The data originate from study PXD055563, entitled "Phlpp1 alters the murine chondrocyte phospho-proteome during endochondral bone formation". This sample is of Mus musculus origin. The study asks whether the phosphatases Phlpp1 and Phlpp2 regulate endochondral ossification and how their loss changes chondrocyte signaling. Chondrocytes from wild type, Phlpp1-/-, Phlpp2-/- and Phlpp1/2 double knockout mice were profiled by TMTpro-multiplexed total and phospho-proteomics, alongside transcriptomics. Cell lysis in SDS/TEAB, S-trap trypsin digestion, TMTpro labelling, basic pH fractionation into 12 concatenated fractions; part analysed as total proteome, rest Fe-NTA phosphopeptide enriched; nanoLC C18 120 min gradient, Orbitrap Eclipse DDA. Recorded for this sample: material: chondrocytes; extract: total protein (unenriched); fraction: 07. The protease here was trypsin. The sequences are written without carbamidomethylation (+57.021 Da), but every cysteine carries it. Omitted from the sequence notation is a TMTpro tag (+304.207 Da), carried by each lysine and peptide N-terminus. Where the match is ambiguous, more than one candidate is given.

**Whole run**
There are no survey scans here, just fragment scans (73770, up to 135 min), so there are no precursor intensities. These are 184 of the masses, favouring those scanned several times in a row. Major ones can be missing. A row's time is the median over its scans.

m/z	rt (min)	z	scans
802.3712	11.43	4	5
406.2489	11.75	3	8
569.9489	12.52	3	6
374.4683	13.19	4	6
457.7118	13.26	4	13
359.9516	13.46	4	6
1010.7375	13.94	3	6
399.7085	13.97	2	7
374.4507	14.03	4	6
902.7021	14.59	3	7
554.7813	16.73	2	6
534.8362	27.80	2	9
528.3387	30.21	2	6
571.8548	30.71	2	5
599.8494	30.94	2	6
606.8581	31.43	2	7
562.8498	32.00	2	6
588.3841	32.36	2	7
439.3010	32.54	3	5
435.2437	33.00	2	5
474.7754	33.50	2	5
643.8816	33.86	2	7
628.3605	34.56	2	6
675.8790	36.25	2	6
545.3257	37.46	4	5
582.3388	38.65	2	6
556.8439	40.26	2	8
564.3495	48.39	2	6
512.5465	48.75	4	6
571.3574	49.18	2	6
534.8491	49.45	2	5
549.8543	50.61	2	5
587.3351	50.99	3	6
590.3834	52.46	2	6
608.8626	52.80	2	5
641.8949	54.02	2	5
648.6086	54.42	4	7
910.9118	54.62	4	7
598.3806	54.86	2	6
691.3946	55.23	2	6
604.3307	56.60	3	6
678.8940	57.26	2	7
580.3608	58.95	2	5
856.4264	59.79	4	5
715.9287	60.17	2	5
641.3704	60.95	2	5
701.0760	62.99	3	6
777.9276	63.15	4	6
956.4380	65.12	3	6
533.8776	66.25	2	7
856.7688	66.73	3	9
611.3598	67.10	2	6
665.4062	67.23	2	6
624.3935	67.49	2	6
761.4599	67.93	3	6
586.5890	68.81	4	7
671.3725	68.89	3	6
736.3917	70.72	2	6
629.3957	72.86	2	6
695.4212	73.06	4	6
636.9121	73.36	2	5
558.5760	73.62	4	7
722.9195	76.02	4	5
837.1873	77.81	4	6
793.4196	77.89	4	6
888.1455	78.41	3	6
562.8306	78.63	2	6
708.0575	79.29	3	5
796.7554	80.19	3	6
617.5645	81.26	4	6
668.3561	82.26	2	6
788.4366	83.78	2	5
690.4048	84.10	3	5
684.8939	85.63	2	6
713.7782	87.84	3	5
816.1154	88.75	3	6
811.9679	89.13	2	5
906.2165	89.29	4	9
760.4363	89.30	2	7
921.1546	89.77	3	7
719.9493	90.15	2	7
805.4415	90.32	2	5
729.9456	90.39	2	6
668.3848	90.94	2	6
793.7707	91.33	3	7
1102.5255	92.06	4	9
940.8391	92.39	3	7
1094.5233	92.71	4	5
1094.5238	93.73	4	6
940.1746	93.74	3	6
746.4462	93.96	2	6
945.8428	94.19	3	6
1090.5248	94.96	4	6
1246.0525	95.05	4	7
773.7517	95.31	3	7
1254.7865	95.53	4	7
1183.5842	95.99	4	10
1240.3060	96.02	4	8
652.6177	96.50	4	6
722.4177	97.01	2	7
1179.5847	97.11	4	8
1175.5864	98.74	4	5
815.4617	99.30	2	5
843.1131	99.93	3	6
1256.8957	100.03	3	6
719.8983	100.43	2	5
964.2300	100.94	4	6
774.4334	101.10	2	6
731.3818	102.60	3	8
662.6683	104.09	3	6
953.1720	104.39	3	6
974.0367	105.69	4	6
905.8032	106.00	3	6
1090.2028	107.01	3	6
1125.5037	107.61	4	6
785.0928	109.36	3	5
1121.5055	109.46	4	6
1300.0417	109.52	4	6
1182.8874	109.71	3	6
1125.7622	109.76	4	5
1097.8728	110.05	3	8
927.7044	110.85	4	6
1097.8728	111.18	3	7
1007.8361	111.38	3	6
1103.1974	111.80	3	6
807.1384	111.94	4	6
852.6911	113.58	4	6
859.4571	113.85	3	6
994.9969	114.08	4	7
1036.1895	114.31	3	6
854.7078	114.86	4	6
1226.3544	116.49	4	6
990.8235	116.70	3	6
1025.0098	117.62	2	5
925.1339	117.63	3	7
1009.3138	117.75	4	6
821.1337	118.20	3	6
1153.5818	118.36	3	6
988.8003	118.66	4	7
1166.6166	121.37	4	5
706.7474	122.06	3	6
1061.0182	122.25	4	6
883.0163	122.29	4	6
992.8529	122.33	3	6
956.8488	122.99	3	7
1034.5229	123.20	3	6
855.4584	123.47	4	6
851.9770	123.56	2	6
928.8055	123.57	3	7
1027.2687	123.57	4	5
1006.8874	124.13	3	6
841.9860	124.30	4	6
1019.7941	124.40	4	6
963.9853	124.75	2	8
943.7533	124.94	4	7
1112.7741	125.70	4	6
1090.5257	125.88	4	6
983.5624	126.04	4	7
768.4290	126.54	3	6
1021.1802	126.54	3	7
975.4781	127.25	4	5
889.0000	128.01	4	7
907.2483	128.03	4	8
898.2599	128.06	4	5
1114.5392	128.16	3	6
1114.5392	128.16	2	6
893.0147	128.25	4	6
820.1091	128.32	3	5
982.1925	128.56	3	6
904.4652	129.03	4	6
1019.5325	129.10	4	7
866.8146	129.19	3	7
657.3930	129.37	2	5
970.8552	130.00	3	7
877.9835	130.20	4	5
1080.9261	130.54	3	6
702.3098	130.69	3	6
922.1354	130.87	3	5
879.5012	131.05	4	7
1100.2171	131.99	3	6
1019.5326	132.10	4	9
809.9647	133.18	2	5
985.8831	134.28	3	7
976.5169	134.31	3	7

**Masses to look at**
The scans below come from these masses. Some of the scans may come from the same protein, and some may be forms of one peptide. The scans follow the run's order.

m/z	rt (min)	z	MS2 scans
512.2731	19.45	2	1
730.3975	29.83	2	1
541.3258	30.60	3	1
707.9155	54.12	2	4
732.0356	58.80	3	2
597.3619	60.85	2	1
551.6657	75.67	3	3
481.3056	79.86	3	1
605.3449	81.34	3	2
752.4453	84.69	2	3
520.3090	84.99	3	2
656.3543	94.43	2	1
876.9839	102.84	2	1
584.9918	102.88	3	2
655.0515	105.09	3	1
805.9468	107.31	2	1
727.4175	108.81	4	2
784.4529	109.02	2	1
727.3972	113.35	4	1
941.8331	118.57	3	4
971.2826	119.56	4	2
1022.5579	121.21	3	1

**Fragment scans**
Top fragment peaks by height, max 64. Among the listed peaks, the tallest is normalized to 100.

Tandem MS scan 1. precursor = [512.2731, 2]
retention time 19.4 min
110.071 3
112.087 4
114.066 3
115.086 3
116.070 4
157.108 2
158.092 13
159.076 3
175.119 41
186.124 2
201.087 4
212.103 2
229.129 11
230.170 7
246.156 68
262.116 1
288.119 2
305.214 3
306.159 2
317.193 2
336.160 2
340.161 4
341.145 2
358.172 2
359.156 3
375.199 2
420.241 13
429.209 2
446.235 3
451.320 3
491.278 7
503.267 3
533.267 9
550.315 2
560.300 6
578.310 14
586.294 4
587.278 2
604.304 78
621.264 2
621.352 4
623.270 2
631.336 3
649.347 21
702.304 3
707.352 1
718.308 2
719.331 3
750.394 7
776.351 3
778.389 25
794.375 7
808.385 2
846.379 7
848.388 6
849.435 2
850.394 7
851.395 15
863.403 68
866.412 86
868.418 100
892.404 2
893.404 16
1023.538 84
Candidate sequences:
#1 DASAEAR: 0.99
Source protein: Villin-like protein (Vill, Q91YD6)
Fragment ions: y1 = 175.119, y2 = 246.156, y3 = 375.199, y4 = 446.235, y5 = 533.267, y6 = 604.304, b1 = 420.241, b2 = 491.278, b3 = 578.310, b4 = 649.347, b5 = 778.389, b6 = 849.435, y1-H2O = 157.108, y1-NH3 = 158.092, y2-NH3 = 229.129, y3-NH3 = 358.172, y4-NH3 = 429.209, y6-H2O = 586.294, y6-NH3 = 587.278, b3-H2O = 560.300, b4-H2O = 631.336, a3 = 550.315, a4 = 621.352, a5 = 750.394, precursor-H2O++ = 503.267, precursor = 1023.538, AS internal = 159.076, AE internal = 201.087, SAE internal = 288.119, ASAE internal = 359.156, immonium R-NH3 = 112.087, tag ion = 305.214

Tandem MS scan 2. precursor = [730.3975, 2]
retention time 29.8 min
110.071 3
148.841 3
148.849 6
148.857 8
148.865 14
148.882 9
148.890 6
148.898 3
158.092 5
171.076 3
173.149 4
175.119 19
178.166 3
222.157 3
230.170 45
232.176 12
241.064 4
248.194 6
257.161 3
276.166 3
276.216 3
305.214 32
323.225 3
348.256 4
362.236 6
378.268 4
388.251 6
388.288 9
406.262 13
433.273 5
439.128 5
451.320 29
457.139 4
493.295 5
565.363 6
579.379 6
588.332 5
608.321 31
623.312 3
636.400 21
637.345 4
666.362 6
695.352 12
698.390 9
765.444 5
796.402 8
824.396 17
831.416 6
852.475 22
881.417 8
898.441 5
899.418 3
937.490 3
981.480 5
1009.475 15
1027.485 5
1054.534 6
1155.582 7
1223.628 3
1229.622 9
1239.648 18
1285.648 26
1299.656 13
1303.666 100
Candidate sequences:
#1 TSDSEGQK: 0.99
Source protein: Nucleolar GTP-binding protein 2 (Gnl2, Q99LH1)
Fragment ions: y1 = 451.320, y2 = 579.379, y3 = 636.400, y4 = 765.444, y5 = 852.475, y7 = 1054.534, b1 = 406.262, b2 = 493.295, b3 = 608.321, b4 = 695.352, b5 = 824.396, b6 = 881.417, b7 = 1009.475, a1 = 378.268, a5 = 796.402, a7 = 981.480, tag ion = 305.214

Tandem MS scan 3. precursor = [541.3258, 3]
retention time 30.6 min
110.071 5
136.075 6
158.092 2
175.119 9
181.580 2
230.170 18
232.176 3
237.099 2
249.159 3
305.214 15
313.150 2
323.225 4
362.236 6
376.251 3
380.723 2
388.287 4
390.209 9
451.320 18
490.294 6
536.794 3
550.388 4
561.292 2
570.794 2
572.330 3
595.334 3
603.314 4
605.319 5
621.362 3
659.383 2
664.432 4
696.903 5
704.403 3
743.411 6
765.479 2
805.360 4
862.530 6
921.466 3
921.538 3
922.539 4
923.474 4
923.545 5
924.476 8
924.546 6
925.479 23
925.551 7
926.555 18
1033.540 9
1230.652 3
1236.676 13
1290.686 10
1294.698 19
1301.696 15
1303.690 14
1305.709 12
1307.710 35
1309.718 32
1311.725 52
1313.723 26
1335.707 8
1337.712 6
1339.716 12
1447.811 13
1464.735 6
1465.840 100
Candidate sequences:
#1 GQNRPTNVK: 0.90
Source protein: Protein LSM14 homolog B (Lsm14b, Q8CGC4)
Fragment ions: y1 = 451.320, y2 = 550.388, y3 = 664.432, y4 = 765.479, y5 = 862.530, b1 = 362.236, b2 = 490.294, b4++ = 380.723, b7++ = 536.794, b4-NH3 = 743.411, tag ion = 305.214

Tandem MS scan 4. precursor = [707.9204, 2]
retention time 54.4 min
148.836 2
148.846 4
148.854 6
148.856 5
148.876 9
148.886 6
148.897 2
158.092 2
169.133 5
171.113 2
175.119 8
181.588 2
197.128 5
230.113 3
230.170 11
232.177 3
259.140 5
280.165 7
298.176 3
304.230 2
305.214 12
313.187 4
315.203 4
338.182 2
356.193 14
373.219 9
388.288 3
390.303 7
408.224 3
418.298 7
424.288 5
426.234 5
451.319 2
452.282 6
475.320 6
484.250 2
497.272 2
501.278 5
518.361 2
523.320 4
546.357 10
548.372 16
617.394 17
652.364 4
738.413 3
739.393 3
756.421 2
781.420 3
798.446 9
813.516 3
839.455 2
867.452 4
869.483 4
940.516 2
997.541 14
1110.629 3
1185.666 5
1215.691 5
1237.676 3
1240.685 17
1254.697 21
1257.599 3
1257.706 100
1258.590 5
Candidate sequences:
#1 LGAAPVTQPTR: 0.99
Source protein: Collagen alpha-1(XVI) chain (Col16a1, Q8BLX7)
Fragment ions: y1 = 175.119, y3 = 373.219, y4 = 501.278, y7 = 798.446, y8 = 869.483, y9 = 940.516, y10 = 997.541, b1 = 418.298, b2 = 475.320, b3 = 546.357, b4 = 617.394, b6 = 813.516, y1-NH3 = 158.092, y2-NH3 = 259.140, y3-NH3 = 356.193, y4-NH3 = 484.250, y7-NH3 = 781.420, a1 = 390.303, a3 = 518.361, PVT-H2O internal = 280.165, PVT internal = 298.176, PVTQ internal = 426.234, tag ion = 305.214

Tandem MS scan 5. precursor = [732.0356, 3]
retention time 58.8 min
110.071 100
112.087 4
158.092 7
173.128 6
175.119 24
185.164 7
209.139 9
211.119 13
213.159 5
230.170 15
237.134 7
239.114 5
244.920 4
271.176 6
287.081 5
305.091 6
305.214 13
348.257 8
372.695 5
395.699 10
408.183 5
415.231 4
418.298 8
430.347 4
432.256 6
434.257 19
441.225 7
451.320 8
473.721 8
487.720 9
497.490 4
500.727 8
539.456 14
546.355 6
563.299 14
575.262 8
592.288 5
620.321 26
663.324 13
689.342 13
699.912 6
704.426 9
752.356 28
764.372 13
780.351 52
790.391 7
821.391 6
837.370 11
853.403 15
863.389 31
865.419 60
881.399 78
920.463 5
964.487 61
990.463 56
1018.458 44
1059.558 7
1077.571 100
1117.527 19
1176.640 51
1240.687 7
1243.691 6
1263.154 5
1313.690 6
Candidate sequences:
#1 EEGCTHVIVTTACGSLR: 0.99
Source protein: S-methyl-5'-thioadenosine phosphorylase (Mtap, Q9CQ65)
Fragment ions: y1 = 175.119, y4 = 432.256, y5 = 592.288, y6 = 663.324, y7 = 764.372, y8 = 865.419, y9 = 964.487, y10 = 1077.571, y11 = 1176.640, y12 = 1313.690, b1 = 434.257, b2 = 563.299, b3 = 620.321, b4 = 780.351, b5 = 881.399, b6 = 1018.458, b7 = 1117.527, y1-NH3 = 158.092, y2-NH3 = 271.176, y4-NH3 = 415.231, y5-NH3 = 575.262, y10-H2O = 1059.558, b5-H2O = 863.389, b6-H2O++ = 500.727, a4 = 752.356, a5 = 853.403, a6 = 990.463, VI-CO internal = 185.164, HV-CO internal = 209.139, TH-CO internal = 211.119, VI internal = 213.159, HV internal = 237.134, TH internal = 239.114, CGS-H2O internal = 287.081, CGS internal = 305.091, immonium H = 110.071, immonium R-NH3 = 112.087, tag ion = 305.214

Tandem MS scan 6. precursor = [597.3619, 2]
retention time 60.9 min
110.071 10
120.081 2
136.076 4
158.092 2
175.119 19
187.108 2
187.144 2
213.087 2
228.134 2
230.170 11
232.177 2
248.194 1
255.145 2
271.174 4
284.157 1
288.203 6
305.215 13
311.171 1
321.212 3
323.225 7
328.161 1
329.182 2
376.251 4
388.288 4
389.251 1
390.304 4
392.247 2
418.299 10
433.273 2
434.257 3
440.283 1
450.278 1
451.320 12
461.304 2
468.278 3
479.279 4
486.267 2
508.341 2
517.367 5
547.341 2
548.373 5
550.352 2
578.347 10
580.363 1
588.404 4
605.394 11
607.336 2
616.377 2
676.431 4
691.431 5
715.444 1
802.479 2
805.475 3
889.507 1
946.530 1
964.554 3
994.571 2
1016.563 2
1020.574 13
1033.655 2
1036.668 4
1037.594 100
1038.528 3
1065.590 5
Candidate sequences:
#1 SSVINTLR: 0.99
Source protein: Nucleolar GTP-binding protein 2 (Gnl2, Q99LH1)
Fragment ions: y1 = 175.119, y2 = 288.203, y3 = 389.251, y5 = 616.377, y6 = 715.444, y7 = 802.479, b1 = 392.247, b2 = 479.279, b3 = 578.347, b4 = 691.431, b5 = 805.475, y1-NH3 = 158.092, y2-NH3 = 271.174, y4-NH3 = 486.267, a3 = 550.352, tag ion = 305.215

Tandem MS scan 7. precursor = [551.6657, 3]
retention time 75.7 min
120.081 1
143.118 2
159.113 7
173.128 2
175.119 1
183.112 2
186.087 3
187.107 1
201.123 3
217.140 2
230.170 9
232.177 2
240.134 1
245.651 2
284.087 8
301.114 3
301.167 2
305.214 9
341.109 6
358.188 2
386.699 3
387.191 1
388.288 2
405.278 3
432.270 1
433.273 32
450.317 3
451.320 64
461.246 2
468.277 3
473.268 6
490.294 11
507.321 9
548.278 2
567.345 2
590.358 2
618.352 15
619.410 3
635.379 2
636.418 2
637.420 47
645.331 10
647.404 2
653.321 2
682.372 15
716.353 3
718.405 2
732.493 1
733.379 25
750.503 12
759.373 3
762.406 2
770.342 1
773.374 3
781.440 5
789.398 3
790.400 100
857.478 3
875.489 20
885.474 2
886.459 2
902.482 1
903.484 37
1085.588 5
Candidate sequences:
#1 QGQDGLLSVK: 0.99
Source protein: Endoplasmic reticulum resident protein 29 (Erp29, P57759)
Fragment ions: y1 = 451.320, y3 = 637.420, y4 = 750.503, b1 = 433.273, b2 = 490.294, b3 = 618.352, b4 = 733.379, b5 = 790.400, b6 = 903.484, y3-H2O = 619.410, y4-H2O = 732.493, b2-NH3 = 473.268, b4-NH3 = 716.353, b5-NH3 = 773.374, b6-H2O = 885.474, b6-NH3 = 886.459, b8-H2O = 1085.588, a1 = 405.278, a3 = 590.358, a5 = 762.406, a6 = 875.489, SV-CO internal = 159.113, LS-CO internal = 173.128, LS-H2O internal = 183.112, GQ internal = 186.087, SV internal = 187.107, LS internal = 201.123, GQD internal = 301.114, tag ion = 305.214

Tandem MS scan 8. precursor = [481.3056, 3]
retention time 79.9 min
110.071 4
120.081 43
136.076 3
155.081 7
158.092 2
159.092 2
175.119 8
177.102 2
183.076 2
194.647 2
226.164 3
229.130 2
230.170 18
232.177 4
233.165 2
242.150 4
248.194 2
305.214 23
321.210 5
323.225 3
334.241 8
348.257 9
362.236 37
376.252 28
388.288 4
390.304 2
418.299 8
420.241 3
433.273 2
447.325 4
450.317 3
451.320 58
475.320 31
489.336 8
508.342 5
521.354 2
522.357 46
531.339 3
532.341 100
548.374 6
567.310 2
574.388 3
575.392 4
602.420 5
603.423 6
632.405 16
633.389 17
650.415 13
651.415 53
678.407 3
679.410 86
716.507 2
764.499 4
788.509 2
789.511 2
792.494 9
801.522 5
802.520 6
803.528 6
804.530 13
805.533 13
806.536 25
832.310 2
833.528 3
Candidate sequences:
#1 AVGFIQAK: 0.99
Source protein: Villin-like protein (Vill, Q91YD6)
Fragment ions: y1 = 451.320, y1++ = 226.164, y2 = 522.357, y3 = 650.415, b1 = 376.252, b2 = 475.320, b3 = 532.341, b4 = 679.410, b5 = 792.494, y3-H2O = 632.405, y3-NH3 = 633.389, a1 = 348.257, a2 = 447.325, a4 = 651.415, a5 = 764.499, IQ internal = 242.150, immonium F = 120.081, tag ion = 305.214

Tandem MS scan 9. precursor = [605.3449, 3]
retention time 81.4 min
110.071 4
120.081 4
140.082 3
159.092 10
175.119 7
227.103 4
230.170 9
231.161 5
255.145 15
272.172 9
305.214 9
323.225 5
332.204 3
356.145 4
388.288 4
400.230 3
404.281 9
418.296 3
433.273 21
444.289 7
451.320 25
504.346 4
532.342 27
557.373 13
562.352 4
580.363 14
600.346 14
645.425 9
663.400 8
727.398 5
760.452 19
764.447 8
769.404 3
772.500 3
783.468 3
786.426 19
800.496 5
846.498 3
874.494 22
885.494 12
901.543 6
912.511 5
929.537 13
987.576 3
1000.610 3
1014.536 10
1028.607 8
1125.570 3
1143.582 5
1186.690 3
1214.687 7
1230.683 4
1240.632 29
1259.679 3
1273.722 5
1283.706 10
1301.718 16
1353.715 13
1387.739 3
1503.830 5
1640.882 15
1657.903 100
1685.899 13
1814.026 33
Candidate sequences:
#1 RLPEEVWSIQPR: 0.99
Source protein: Villin-like protein (Vill, Q91YD6)
Fragment ions: y1 = 175.119, y2 = 272.172, y3 = 400.230, y5 = 600.346, y6 = 786.426, y7 = 885.494, y8 = 1014.536, y9 = 1143.582, y10 = 1240.632, y11 = 1353.715, b1++ = 231.161, b4 = 800.496, b5 = 929.537, b6 = 1028.607, b7 = 1214.687, b8 = 1301.718, y2-NH3 = 255.145, y6-NH3 = 769.404, y9-H2O = 1125.570, b2-NH3 = 557.373, b4-NH3 = 783.468, b5-NH3 = 912.511, b8-H2O = 1283.706, a4 = 772.500, a5 = 901.543, a6 = 1000.610, a7 = 1186.690, a8 = 1273.722, precursor = 1814.026, PEE internal = 356.145, immonium W = 159.092, tag ion = 305.214

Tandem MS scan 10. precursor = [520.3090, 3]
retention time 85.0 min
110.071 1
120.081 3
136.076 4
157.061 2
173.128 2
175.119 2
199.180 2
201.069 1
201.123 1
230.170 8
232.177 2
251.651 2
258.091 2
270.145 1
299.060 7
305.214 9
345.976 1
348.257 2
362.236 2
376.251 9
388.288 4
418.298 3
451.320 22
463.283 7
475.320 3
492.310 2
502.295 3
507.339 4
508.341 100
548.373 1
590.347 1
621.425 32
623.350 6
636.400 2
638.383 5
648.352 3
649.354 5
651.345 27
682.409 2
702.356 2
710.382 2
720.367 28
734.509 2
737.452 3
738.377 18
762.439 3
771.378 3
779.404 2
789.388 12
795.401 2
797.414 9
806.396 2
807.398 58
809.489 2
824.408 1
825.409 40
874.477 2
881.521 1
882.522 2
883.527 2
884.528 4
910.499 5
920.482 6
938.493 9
Candidate sequences:
#1 ASGMSSLLGK: 0.99
Source protein: Craniofacial development protein 1 (Cfdp1, O88271)
Fragment ions: y1 = 451.320, y2 = 508.341, y3 = 621.425, y4 = 734.509, b1 = 376.251, b2 = 463.283, b4 = 651.345, b5 = 738.377, b6 = 825.409, b7 = 938.493, b3-H2O = 502.295, b5-H2O = 720.367, b6-H2O = 807.398, b7-H2O = 920.482, a1 = 348.257, a3 = 492.310, a4 = 623.350, a5 = 710.382, a6 = 797.414, a7 = 910.499, SL-CO internal = 173.128, SL internal = 201.123, tag ion = 305.214

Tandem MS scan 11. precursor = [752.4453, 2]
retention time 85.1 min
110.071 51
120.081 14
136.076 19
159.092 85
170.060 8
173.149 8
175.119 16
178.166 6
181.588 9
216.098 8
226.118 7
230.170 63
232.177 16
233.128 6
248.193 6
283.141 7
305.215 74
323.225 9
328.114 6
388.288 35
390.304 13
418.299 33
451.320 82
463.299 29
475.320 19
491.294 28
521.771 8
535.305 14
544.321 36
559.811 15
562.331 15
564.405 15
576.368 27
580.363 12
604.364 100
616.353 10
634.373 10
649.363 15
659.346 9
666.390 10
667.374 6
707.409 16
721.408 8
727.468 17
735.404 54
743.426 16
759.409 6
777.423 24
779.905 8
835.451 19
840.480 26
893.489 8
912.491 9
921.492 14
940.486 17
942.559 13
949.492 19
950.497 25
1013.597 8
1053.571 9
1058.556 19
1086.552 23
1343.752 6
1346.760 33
Candidate sequences:
#1 WASQYLK: 0.99
Source protein: Endoplasmic reticulum resident protein 29 (Erp29, P57759)
Fragment ions: y1 = 451.320, y2 = 564.405, y3 = 727.468, y5 = 942.559, y6 = 1013.597, b1 = 491.294, b2 = 562.331, b3 = 649.363, b4 = 777.423, b5 = 940.486, b6 = 1053.571, b2-H2O = 544.321, b4-H2O = 759.409, a1 = 463.299, a5 = 912.491, immonium Y = 136.076, immonium W = 159.092, tag ion = 305.215
Likely interfering peptide: TEVSNNHVLIYLDK [z=3] - b2 = 535.305, b3 = 634.373, b4 = 721.408, b5 = 835.451, b6 = 949.492, b7 = 1086.552

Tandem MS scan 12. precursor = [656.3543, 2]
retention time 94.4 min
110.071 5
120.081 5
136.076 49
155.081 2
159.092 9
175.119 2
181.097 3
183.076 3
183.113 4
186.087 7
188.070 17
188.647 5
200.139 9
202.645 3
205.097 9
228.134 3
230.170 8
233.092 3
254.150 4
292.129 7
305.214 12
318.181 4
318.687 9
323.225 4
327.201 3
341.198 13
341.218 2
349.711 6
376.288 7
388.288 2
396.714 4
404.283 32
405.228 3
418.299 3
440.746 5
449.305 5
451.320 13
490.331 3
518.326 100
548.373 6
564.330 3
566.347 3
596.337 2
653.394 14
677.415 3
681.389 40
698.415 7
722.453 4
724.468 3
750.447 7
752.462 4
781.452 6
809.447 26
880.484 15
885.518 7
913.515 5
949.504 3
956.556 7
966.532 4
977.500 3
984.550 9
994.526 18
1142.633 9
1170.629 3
Candidate sequences:
#1 VNYQANIW: 0.99
Source protein: S-methyl-5'-thioadenosine phosphorylase (Mtap, Q9CQ65)
Fragment ions: y1 = 205.097, y2 = 318.181, b1 = 404.283, b2 = 518.326, b3 = 681.389, b4 = 809.447, b5 = 880.484, b6 = 994.526, b6-NH3 = 977.500, a1 = 376.288, a2 = 490.331, a3 = 653.394, a4 = 781.452, a6 = 966.532, AN internal = 186.087, NI-CO internal = 200.139, NI internal = 228.134, YQ internal = 292.129, immonium Y = 136.076, immonium W = 159.092, tag ion = 305.214

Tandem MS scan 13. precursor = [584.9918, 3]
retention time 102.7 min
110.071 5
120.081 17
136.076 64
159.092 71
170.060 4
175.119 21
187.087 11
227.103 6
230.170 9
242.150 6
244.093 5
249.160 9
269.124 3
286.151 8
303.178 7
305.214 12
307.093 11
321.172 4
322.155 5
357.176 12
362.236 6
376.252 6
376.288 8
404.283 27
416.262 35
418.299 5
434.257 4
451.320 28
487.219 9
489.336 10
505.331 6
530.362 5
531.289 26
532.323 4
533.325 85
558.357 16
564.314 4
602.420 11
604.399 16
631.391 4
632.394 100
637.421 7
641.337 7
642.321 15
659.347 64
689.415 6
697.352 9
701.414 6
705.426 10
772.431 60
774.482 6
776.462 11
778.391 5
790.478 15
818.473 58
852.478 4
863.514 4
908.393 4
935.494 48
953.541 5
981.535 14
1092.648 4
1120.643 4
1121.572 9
Candidate sequences:
#1 VEVWYIQDLQR: 0.99
Source protein: Villin-like protein (Vill, Q91YD6)
Fragment ions: y1 = 175.119, y2 = 303.178, y3 = 416.262, y4 = 531.289, y5 = 659.347, y6 = 772.431, y7 = 935.494, y8 = 1121.572, b1 = 404.283, b2 = 533.325, b3 = 632.394, b4 = 818.473, b5 = 981.535, y2-NH3 = 286.151, y5-H2O = 641.337, y5-NH3 = 642.321, y5-H2O++ = 321.172, a1 = 376.288, a2 = 505.331, a3 = 604.399, a4 = 790.478, a5 = 953.541, IQ internal = 242.150, QD internal = 244.093, IQD internal = 357.176, immonium Y = 136.076, immonium W = 159.092, tag ion = 305.214

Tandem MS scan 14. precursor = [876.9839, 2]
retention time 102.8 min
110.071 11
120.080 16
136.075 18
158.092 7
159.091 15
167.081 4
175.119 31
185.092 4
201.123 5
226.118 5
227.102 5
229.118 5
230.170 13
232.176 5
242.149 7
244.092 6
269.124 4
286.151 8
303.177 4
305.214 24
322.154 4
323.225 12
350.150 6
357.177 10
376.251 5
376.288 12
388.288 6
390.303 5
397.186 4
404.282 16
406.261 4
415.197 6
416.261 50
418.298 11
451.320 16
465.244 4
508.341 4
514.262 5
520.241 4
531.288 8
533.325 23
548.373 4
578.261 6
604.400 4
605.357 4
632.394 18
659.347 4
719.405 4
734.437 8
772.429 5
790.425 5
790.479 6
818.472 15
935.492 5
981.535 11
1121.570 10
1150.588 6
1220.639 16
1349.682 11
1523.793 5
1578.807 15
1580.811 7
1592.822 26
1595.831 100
Same neutral mass as scan 13, in a different charge state and at about the same time. Shared peaks include scan 13's y1, y2, y3, y4, y5, y6, y7 and y8.
Candidate sequences:
#1 VEVWYIQDLQR: 0.99
Source protein: Villin-like protein (Vill, Q91YD6)
Fragment ions: y1 = 175.119, y2 = 303.177, y3 = 416.261, y4 = 531.288, y5 = 659.347, y6 = 772.429, y7 = 935.492, y8 = 1121.570, y9 = 1220.639, y10 = 1349.682, b1 = 404.282, b2 = 533.325, b3 = 632.394, b4 = 818.472, b5 = 981.535, y1-NH3 = 158.092, y2-NH3 = 286.151, y4-NH3 = 514.262, a1 = 376.288, a3 = 604.400, a4 = 790.479, EV-CO internal = 201.123, EV internal = 229.118, IQ internal = 242.149, QD internal = 244.092, WY-CO internal = 322.154, WY internal = 350.150, IQD internal = 357.177, EVW-H2O internal = 397.186, EVW internal = 415.197, YIQD internal = 520.241, EVWY internal = 578.261, immonium Y = 136.075, immonium W = 159.091, tag ion = 305.214

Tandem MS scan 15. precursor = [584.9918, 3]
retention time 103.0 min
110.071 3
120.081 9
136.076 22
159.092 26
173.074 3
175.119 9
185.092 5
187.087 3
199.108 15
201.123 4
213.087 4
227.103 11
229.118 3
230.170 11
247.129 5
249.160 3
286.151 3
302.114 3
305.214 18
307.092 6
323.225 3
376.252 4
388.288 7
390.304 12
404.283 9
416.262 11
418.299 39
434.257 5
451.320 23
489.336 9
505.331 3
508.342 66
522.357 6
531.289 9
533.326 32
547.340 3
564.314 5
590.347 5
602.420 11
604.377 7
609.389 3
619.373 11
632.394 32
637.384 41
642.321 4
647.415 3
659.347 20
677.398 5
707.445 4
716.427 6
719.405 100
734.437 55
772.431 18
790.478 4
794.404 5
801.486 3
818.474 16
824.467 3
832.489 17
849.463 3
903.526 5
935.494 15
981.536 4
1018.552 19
The same precursor as scan 13 and at about the same time. The peaks in common include scan 13's b4, b5, y1, y3, y4, y5, y6 and y7.
Candidate sequences:
#1 VEVWYIQDLQR: 0.99
Source protein: Villin-like protein (Vill, Q91YD6)
Fragment ions: y1 = 175.119, y3 = 416.262, y4 = 531.289, y5 = 659.347, y6 = 772.431, y7 = 935.494, b1 = 404.283, b2 = 533.326, b3 = 632.394, b4 = 818.474, b5 = 981.536, y2-NH3 = 286.151, y5-NH3 = 642.321, a2 = 505.331, a4 = 790.478, immonium Y = 136.076, immonium W = 159.092, tag ion = 305.214

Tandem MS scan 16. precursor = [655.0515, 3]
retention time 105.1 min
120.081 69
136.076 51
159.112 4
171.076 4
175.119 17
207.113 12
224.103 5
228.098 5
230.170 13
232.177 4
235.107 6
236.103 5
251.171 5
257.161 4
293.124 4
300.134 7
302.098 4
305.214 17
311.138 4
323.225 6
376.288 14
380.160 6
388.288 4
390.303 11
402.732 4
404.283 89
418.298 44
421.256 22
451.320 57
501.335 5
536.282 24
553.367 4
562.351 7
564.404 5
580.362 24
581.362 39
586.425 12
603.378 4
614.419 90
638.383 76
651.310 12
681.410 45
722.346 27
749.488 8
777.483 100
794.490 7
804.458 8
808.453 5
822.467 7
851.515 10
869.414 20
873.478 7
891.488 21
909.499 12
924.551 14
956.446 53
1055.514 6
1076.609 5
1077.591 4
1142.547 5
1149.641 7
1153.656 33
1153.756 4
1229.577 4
Candidate sequences:
#1 VPIYFSTGLTEK: 0.99
Source protein: Integrator complex subunit 11 (Ints11, Q9CWS4)
Fragment ions: y1 = 451.320, y2 = 580.362, y3 = 681.410, y4 = 794.490, y5 = 851.515, b1 = 404.283, b2 = 501.335, b3 = 614.419, b4 = 777.483, b5 = 924.551, y2-H2O = 562.351, a1 = 376.288, a3 = 586.425, a4 = 749.488, FS-CO internal = 207.113, FS internal = 235.107, YF internal = 311.138, immonium F = 120.081, immonium Y = 136.076, tag ion = 305.214

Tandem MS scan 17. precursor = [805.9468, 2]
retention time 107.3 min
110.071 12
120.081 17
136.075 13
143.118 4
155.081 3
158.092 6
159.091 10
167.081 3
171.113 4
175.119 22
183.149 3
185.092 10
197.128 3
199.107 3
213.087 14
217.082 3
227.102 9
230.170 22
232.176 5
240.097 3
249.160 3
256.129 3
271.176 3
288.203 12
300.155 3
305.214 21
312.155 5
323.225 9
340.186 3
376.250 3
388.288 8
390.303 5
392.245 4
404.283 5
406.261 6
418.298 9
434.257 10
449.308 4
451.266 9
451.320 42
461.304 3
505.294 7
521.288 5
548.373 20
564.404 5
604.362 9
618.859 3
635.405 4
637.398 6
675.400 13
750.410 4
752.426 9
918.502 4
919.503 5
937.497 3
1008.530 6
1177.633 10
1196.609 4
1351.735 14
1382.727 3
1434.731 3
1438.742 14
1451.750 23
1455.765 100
Candidate sequences:
#1 EAVAWGLEYLR: 0.99
Source protein: Villin-like protein (Vill, Q91YD6)
Fragment ions: y1 = 175.119, y2 = 288.203, y3 = 451.266, y6 = 750.410, y10 = 1177.633, b1 = 434.257, b2 = 505.294, b3 = 604.362, b4 = 675.400, b6 = 918.502, y1-NH3 = 158.092, y2-NH3 = 271.176, a1 = 406.261, GLE internal = 300.155, immonium Y = 136.075, immonium W = 159.091, tag ion = 305.214

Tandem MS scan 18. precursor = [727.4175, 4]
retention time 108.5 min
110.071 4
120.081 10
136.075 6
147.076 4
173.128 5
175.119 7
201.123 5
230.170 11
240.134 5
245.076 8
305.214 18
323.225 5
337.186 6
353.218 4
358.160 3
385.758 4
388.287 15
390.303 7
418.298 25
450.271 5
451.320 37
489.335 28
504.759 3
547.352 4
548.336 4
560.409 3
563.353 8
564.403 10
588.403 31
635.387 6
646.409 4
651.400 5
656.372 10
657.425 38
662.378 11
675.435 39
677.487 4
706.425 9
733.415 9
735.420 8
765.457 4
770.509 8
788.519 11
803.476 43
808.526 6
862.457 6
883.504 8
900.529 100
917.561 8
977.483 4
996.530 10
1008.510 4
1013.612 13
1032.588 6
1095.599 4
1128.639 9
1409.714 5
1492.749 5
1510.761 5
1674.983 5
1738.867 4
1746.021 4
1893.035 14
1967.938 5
Candidate sequences:
#1 IAVSIEDEANKDLPPAALLYR: 0.99
Source protein: Constitutive coactivator of PPAR-gamma-like protein 1 (FAM120A, Q6A0A9)
Fragment ions: y1 = 175.119, y5 = 635.387, y6 = 706.425, y7 = 803.476, y8 = 900.529, y9 = 1013.612, y10 = 1128.639, y12 = 1674.983, y13 = 1746.021, b1 = 418.298, b2 = 489.335, b3 = 588.403, b4 = 675.435, b5 = 788.519, b6 = 917.561, b7 = 1032.588, y8-NH3 = 883.504, b4-H2O = 657.425, b5-H2O = 770.509, a1 = 390.303, a3 = 560.409, SI-CO internal = 173.128, SI internal = 201.123, PAA internal = 240.134, ED internal = 245.076, PPAA internal = 337.186, PAAL internal = 353.218, IED internal = 358.160, PPAAL internal = 450.271, NK internal = 547.352, KD internal = 548.336, PPAALL internal = 563.353, NKD internal = 662.378, ANKD internal = 733.415, immonium Y = 136.075, tag ion = 305.214

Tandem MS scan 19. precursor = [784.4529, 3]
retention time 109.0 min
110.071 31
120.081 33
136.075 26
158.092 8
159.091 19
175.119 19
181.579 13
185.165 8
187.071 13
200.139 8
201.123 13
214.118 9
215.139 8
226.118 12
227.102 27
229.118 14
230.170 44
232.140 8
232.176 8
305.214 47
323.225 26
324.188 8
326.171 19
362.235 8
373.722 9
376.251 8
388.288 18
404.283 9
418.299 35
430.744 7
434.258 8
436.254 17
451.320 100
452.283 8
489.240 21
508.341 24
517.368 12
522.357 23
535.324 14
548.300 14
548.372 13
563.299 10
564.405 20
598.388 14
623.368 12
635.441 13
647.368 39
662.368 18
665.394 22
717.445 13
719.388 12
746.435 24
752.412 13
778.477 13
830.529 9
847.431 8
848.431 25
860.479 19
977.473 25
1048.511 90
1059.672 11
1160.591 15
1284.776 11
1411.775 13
Candidate sequences:
#1 GADVVNMTTVPEVVLAK: 0.99
Source protein: S-methyl-5'-thioadenosine phosphorylase (Mtap, Q9CQ65)
Fragment ions: y1 = 451.320, y2 = 522.357, y3 = 635.441, y7 = 1059.672, b1 = 362.235, b3 = 548.300, b4 = 647.368, b5 = 746.435, b6 = 860.479, VPE internal = 326.171, tag ion = 305.214

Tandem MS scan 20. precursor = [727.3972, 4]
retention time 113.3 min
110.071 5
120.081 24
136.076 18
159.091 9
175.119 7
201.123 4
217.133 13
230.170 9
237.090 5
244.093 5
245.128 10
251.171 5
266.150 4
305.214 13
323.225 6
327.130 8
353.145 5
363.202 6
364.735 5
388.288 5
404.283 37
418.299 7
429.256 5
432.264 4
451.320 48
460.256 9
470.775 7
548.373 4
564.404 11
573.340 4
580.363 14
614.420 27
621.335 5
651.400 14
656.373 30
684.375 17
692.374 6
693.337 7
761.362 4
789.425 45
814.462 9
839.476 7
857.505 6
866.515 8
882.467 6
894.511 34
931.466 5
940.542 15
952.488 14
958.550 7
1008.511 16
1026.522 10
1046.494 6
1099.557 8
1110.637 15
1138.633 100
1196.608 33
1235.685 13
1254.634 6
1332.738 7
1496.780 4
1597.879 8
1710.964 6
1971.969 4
Candidate sequences:
#1 QNHPLPFPPPPALPFYPASVYPR: 0.99
Source protein: Constitutive coactivator of PPAR-gamma-like protein 1 (FAM120A, Q6A0A9)
Fragment ions: y1 = 175.119, y5 = 621.335, y6 = 692.374, y7 = 789.425, y8 = 952.488, y9 = 1099.557, y10 = 1196.608, b3 = 684.375, b5 = 894.511, b7 = 1138.633, b8 = 1235.685, b9 = 1332.738, b12 = 1597.879, b13 = 1710.964, a3 = 656.373, a5 = 866.515, a7 = 1110.637, PF-CO internal = 217.133, PF internal = 245.128, PPA internal = 266.150, PPPA internal = 363.202, PPPPA internal = 460.256, PPPPAL internal = 573.340, immonium H = 110.071, immonium F = 120.081, immonium Y = 136.076, tag ion = 305.214

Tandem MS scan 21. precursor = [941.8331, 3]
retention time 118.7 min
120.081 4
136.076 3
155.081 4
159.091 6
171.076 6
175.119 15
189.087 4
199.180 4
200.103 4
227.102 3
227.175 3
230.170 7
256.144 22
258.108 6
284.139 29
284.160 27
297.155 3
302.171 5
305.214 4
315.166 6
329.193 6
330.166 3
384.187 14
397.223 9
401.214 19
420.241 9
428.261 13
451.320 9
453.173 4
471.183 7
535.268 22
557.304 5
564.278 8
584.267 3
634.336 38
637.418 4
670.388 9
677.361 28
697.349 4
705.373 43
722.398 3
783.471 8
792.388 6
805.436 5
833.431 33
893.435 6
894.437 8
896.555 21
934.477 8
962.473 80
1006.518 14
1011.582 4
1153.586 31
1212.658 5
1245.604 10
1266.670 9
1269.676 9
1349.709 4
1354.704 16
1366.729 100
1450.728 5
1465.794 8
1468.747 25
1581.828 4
Candidate sequences:
#1 DDVAQEPWLVPGSNDLLLEVGPR: 0.99
Source protein: Phosphoribosylformylglycinamidine synthase (Pfas, Q5SUR0)
Fragment ions: y1 = 175.119, y3 = 329.193, y4 = 428.261, y5 = 557.304, y6 = 670.388, y7 = 783.471, y8 = 896.555, y9 = 1011.582, y11 = 1212.658, y12 = 1269.676, y13 = 1366.729, y14 = 1465.794, b1 = 420.241, b2 = 535.268, b3 = 634.336, b4 = 705.373, b5 = 833.431, b6 = 962.473, b8 = 1245.604, y13-NH3 = 1349.709, a5 = 805.436, a6 = 934.477, PG internal = 155.081, LL-CO internal = 199.180, AQ internal = 200.103, EP internal = 227.102, LL internal = 227.175, PW-CO internal = 256.144, QE internal = 258.108, PW internal = 284.139, PWL internal = 397.223, PGSND internal = 471.183, PGSNDL internal = 584.267, immonium W = 159.091, tag ion = 305.214

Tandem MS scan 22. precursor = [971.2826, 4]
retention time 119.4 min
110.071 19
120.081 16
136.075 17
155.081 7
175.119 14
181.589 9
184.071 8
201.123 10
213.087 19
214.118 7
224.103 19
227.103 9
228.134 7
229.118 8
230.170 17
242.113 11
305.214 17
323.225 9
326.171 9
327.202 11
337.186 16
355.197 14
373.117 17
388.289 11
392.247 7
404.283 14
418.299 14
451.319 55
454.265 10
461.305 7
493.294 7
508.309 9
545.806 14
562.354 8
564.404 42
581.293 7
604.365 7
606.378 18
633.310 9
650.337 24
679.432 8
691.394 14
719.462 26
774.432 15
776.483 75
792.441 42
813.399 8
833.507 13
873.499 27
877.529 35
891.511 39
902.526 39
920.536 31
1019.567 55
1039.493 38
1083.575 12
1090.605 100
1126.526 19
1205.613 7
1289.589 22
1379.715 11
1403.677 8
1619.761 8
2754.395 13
Candidate sequences:
#1 VGTETVQAPGSLVISAYAVCPDITATVTPDLK: 0.90
Source protein: Phosphoribosylformylglycinamidine synthase (Pfas, Q5SUR0)
Fragment ions: y1 = 451.319, y2 = 564.404, y3 = 679.432, y4 = 776.483, y5 = 877.529, b1 = 404.283, b2 = 461.305, b3 = 562.354, b4 = 691.394, b5 = 792.441, b6 = 891.511, b7 = 1019.567, b8 = 1090.605, b5-H2O = 774.432, b6-H2O = 873.499, PG internal = 155.081, TV internal = 201.123, PD internal = 213.087, PGS-H2O internal = 224.103, VQ internal = 228.134, DI internal = 229.118, PGS internal = 242.113, PDI internal = 326.171, PGSL internal = 355.197, CPD internal = 373.117, PGSLV internal = 454.265, immonium Y = 136.075, tag ion = 305.214
Likely interfering peptide: STLINSLFLTDLYSPEYPGPSHR [z=3] - y1 = 175.119, b2 = 493.294, b3 = 606.378, y6 = 650.337, b4 = 719.462, y7 = 813.399, b5 = 833.507, b6 = 920.536, y9 = 1039.493, y10 = 1126.526, y11 = 1289.589

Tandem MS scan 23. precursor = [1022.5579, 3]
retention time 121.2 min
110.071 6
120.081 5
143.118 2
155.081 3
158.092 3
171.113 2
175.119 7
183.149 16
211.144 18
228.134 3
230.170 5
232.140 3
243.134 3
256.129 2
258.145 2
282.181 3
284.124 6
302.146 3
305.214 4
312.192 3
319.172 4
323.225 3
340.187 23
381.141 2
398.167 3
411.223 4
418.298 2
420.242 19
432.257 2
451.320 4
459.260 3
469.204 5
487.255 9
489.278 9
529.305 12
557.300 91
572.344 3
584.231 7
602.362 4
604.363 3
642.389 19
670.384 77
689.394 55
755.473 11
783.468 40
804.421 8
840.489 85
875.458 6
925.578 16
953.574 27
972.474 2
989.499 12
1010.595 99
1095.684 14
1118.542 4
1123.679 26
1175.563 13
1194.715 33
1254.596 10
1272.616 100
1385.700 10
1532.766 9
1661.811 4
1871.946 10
Candidate sequences:
#1 DHLIGIGIAPLEFLPGENADSLGLSGR: 0.99
Source protein: Iron-responsive element-binding protein 2 (Ireb2, Q811J3)
Fragment ions: y1 = 175.119, y2 = 232.140, y3 = 319.172, y4 = 432.257, y5 = 489.278, y6 = 602.362, y7 = 689.394, y8 = 804.421, y9 = 875.458, y10 = 989.499, y11 = 1118.542, y12 = 1175.563, y13 = 1272.616, y14 = 1385.700, y15 = 1532.766, y16 = 1661.811, y18 = 1871.946, b1 = 420.242, b2 = 557.300, b3 = 670.384, b4 = 783.468, b5 = 840.489, b6 = 953.574, b7 = 1010.595, b8 = 1123.679, b9 = 1194.715, y1-NH3 = 158.092, y3-NH3 = 302.146, y10-NH3 = 972.474, y13-H2O = 1254.596, a2 = 529.305, a3 = 642.389, a4 = 755.473, a6 = 925.578, a8 = 1095.684, IG-CO internal = 143.118, PG internal = 155.081, IG internal = 171.113, PL-CO internal = 183.149, PL internal = 211.144, GIG internal = 228.134, LE internal = 243.134, SLG internal = 258.145, IAP internal = 282.181, PGE internal = 284.124, PLE internal = 340.187, PGEN internal = 398.167, APLE internal = 411.223, PGENA internal = 469.204, PLEF internal = 487.255, PGENAD internal = 584.231, immonium H = 110.071, immonium F = 120.081, tag ion = 305.214

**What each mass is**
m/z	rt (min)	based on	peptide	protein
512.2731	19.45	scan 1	DASAEAR	Vill
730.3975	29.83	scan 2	TSDSEGQK	Gnl2
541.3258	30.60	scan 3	GQNRPTNVK	Lsm14b
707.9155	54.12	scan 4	LGAAPVTQPTR	Col16a1
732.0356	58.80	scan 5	EEGCTHVIVTTACGSLR	Mtap
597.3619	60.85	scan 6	SSVINTLR	Gnl2
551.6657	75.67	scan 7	QGQDGLLSVK	Erp29
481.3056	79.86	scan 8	AVGFIQAK	Vill
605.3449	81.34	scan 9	RLPEEVWSIQPR	Vill
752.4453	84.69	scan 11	WASQYLK	Erp29
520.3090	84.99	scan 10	ASGMSSLLGK	Cfdp1
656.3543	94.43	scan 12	VNYQANIW	Mtap
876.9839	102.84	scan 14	VEVWYIQDLQR	Vill
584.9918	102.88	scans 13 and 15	VEVWYIQDLQR	Vill
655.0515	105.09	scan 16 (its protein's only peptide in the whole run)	VPIYFSTGLTEK	Ints11 (rests on one peptide)
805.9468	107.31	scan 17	EAVAWGLEYLR	Vill
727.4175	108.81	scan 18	IAVSIEDEANKDLPPAALLYR	FAM120A
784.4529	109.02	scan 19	GADVVNMTTVPEVVLAK	Mtap
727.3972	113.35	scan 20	QNHPLPFPPPPALPFYPASVYPR	FAM120A
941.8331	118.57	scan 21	DDVAQEPWLVPGSNDLLLEVGPR	Pfas
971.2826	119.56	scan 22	VGTETVQAPGSLVISAYAVCPDITATVTPDLK	Pfas
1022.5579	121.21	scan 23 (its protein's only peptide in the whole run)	DHLIGIGIAPLEFLPGENADSLGLSGR	Ireb2 (rests on one peptide)

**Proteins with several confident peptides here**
- Scans 1, 8, 9, 13, 14, 15 and 17: 5 peptides of Villin-like protein (Vill, Q91YD6). These scans cover residues 69-75, 314-321, 393-403, 602-613 and 665-675 of its 859 residues.
- Scans 2 and 6: 2 peptides of Nucleolar GTP-binding protein 2 (Gnl2, Q99LH1). These scans cover residues 324-331 and 711-718 of its 728 residues.
- Scans 5, 12 and 19: 3 peptides of S-methyl-5'-thioadenosine phosphorylase (Mtap, Q9CQ65). These scans cover residues 72-79, 83-99 and 190-206 of its 283 residues.
- Scans 7 and 11: 2 peptides of Endoplasmic reticulum resident protein 29 (Erp29, P57759). These scans cover residues 185-194 and 200-206 of its 262 residues.
- Scans 18 and 20: 2 peptides of Constitutive coactivator of PPAR-gamma-like protein 1 (FAM120A, Q6A0A9). These scans cover residues 581-601 and 849-871 of its 1112 residues.
- Scans 21 and 22: 2 peptides of Phosphoribosylformylglycinamidine synthase (Pfas, Q5SUR0). These scans cover residues 71-93 and 811-842 of its 1337 residues.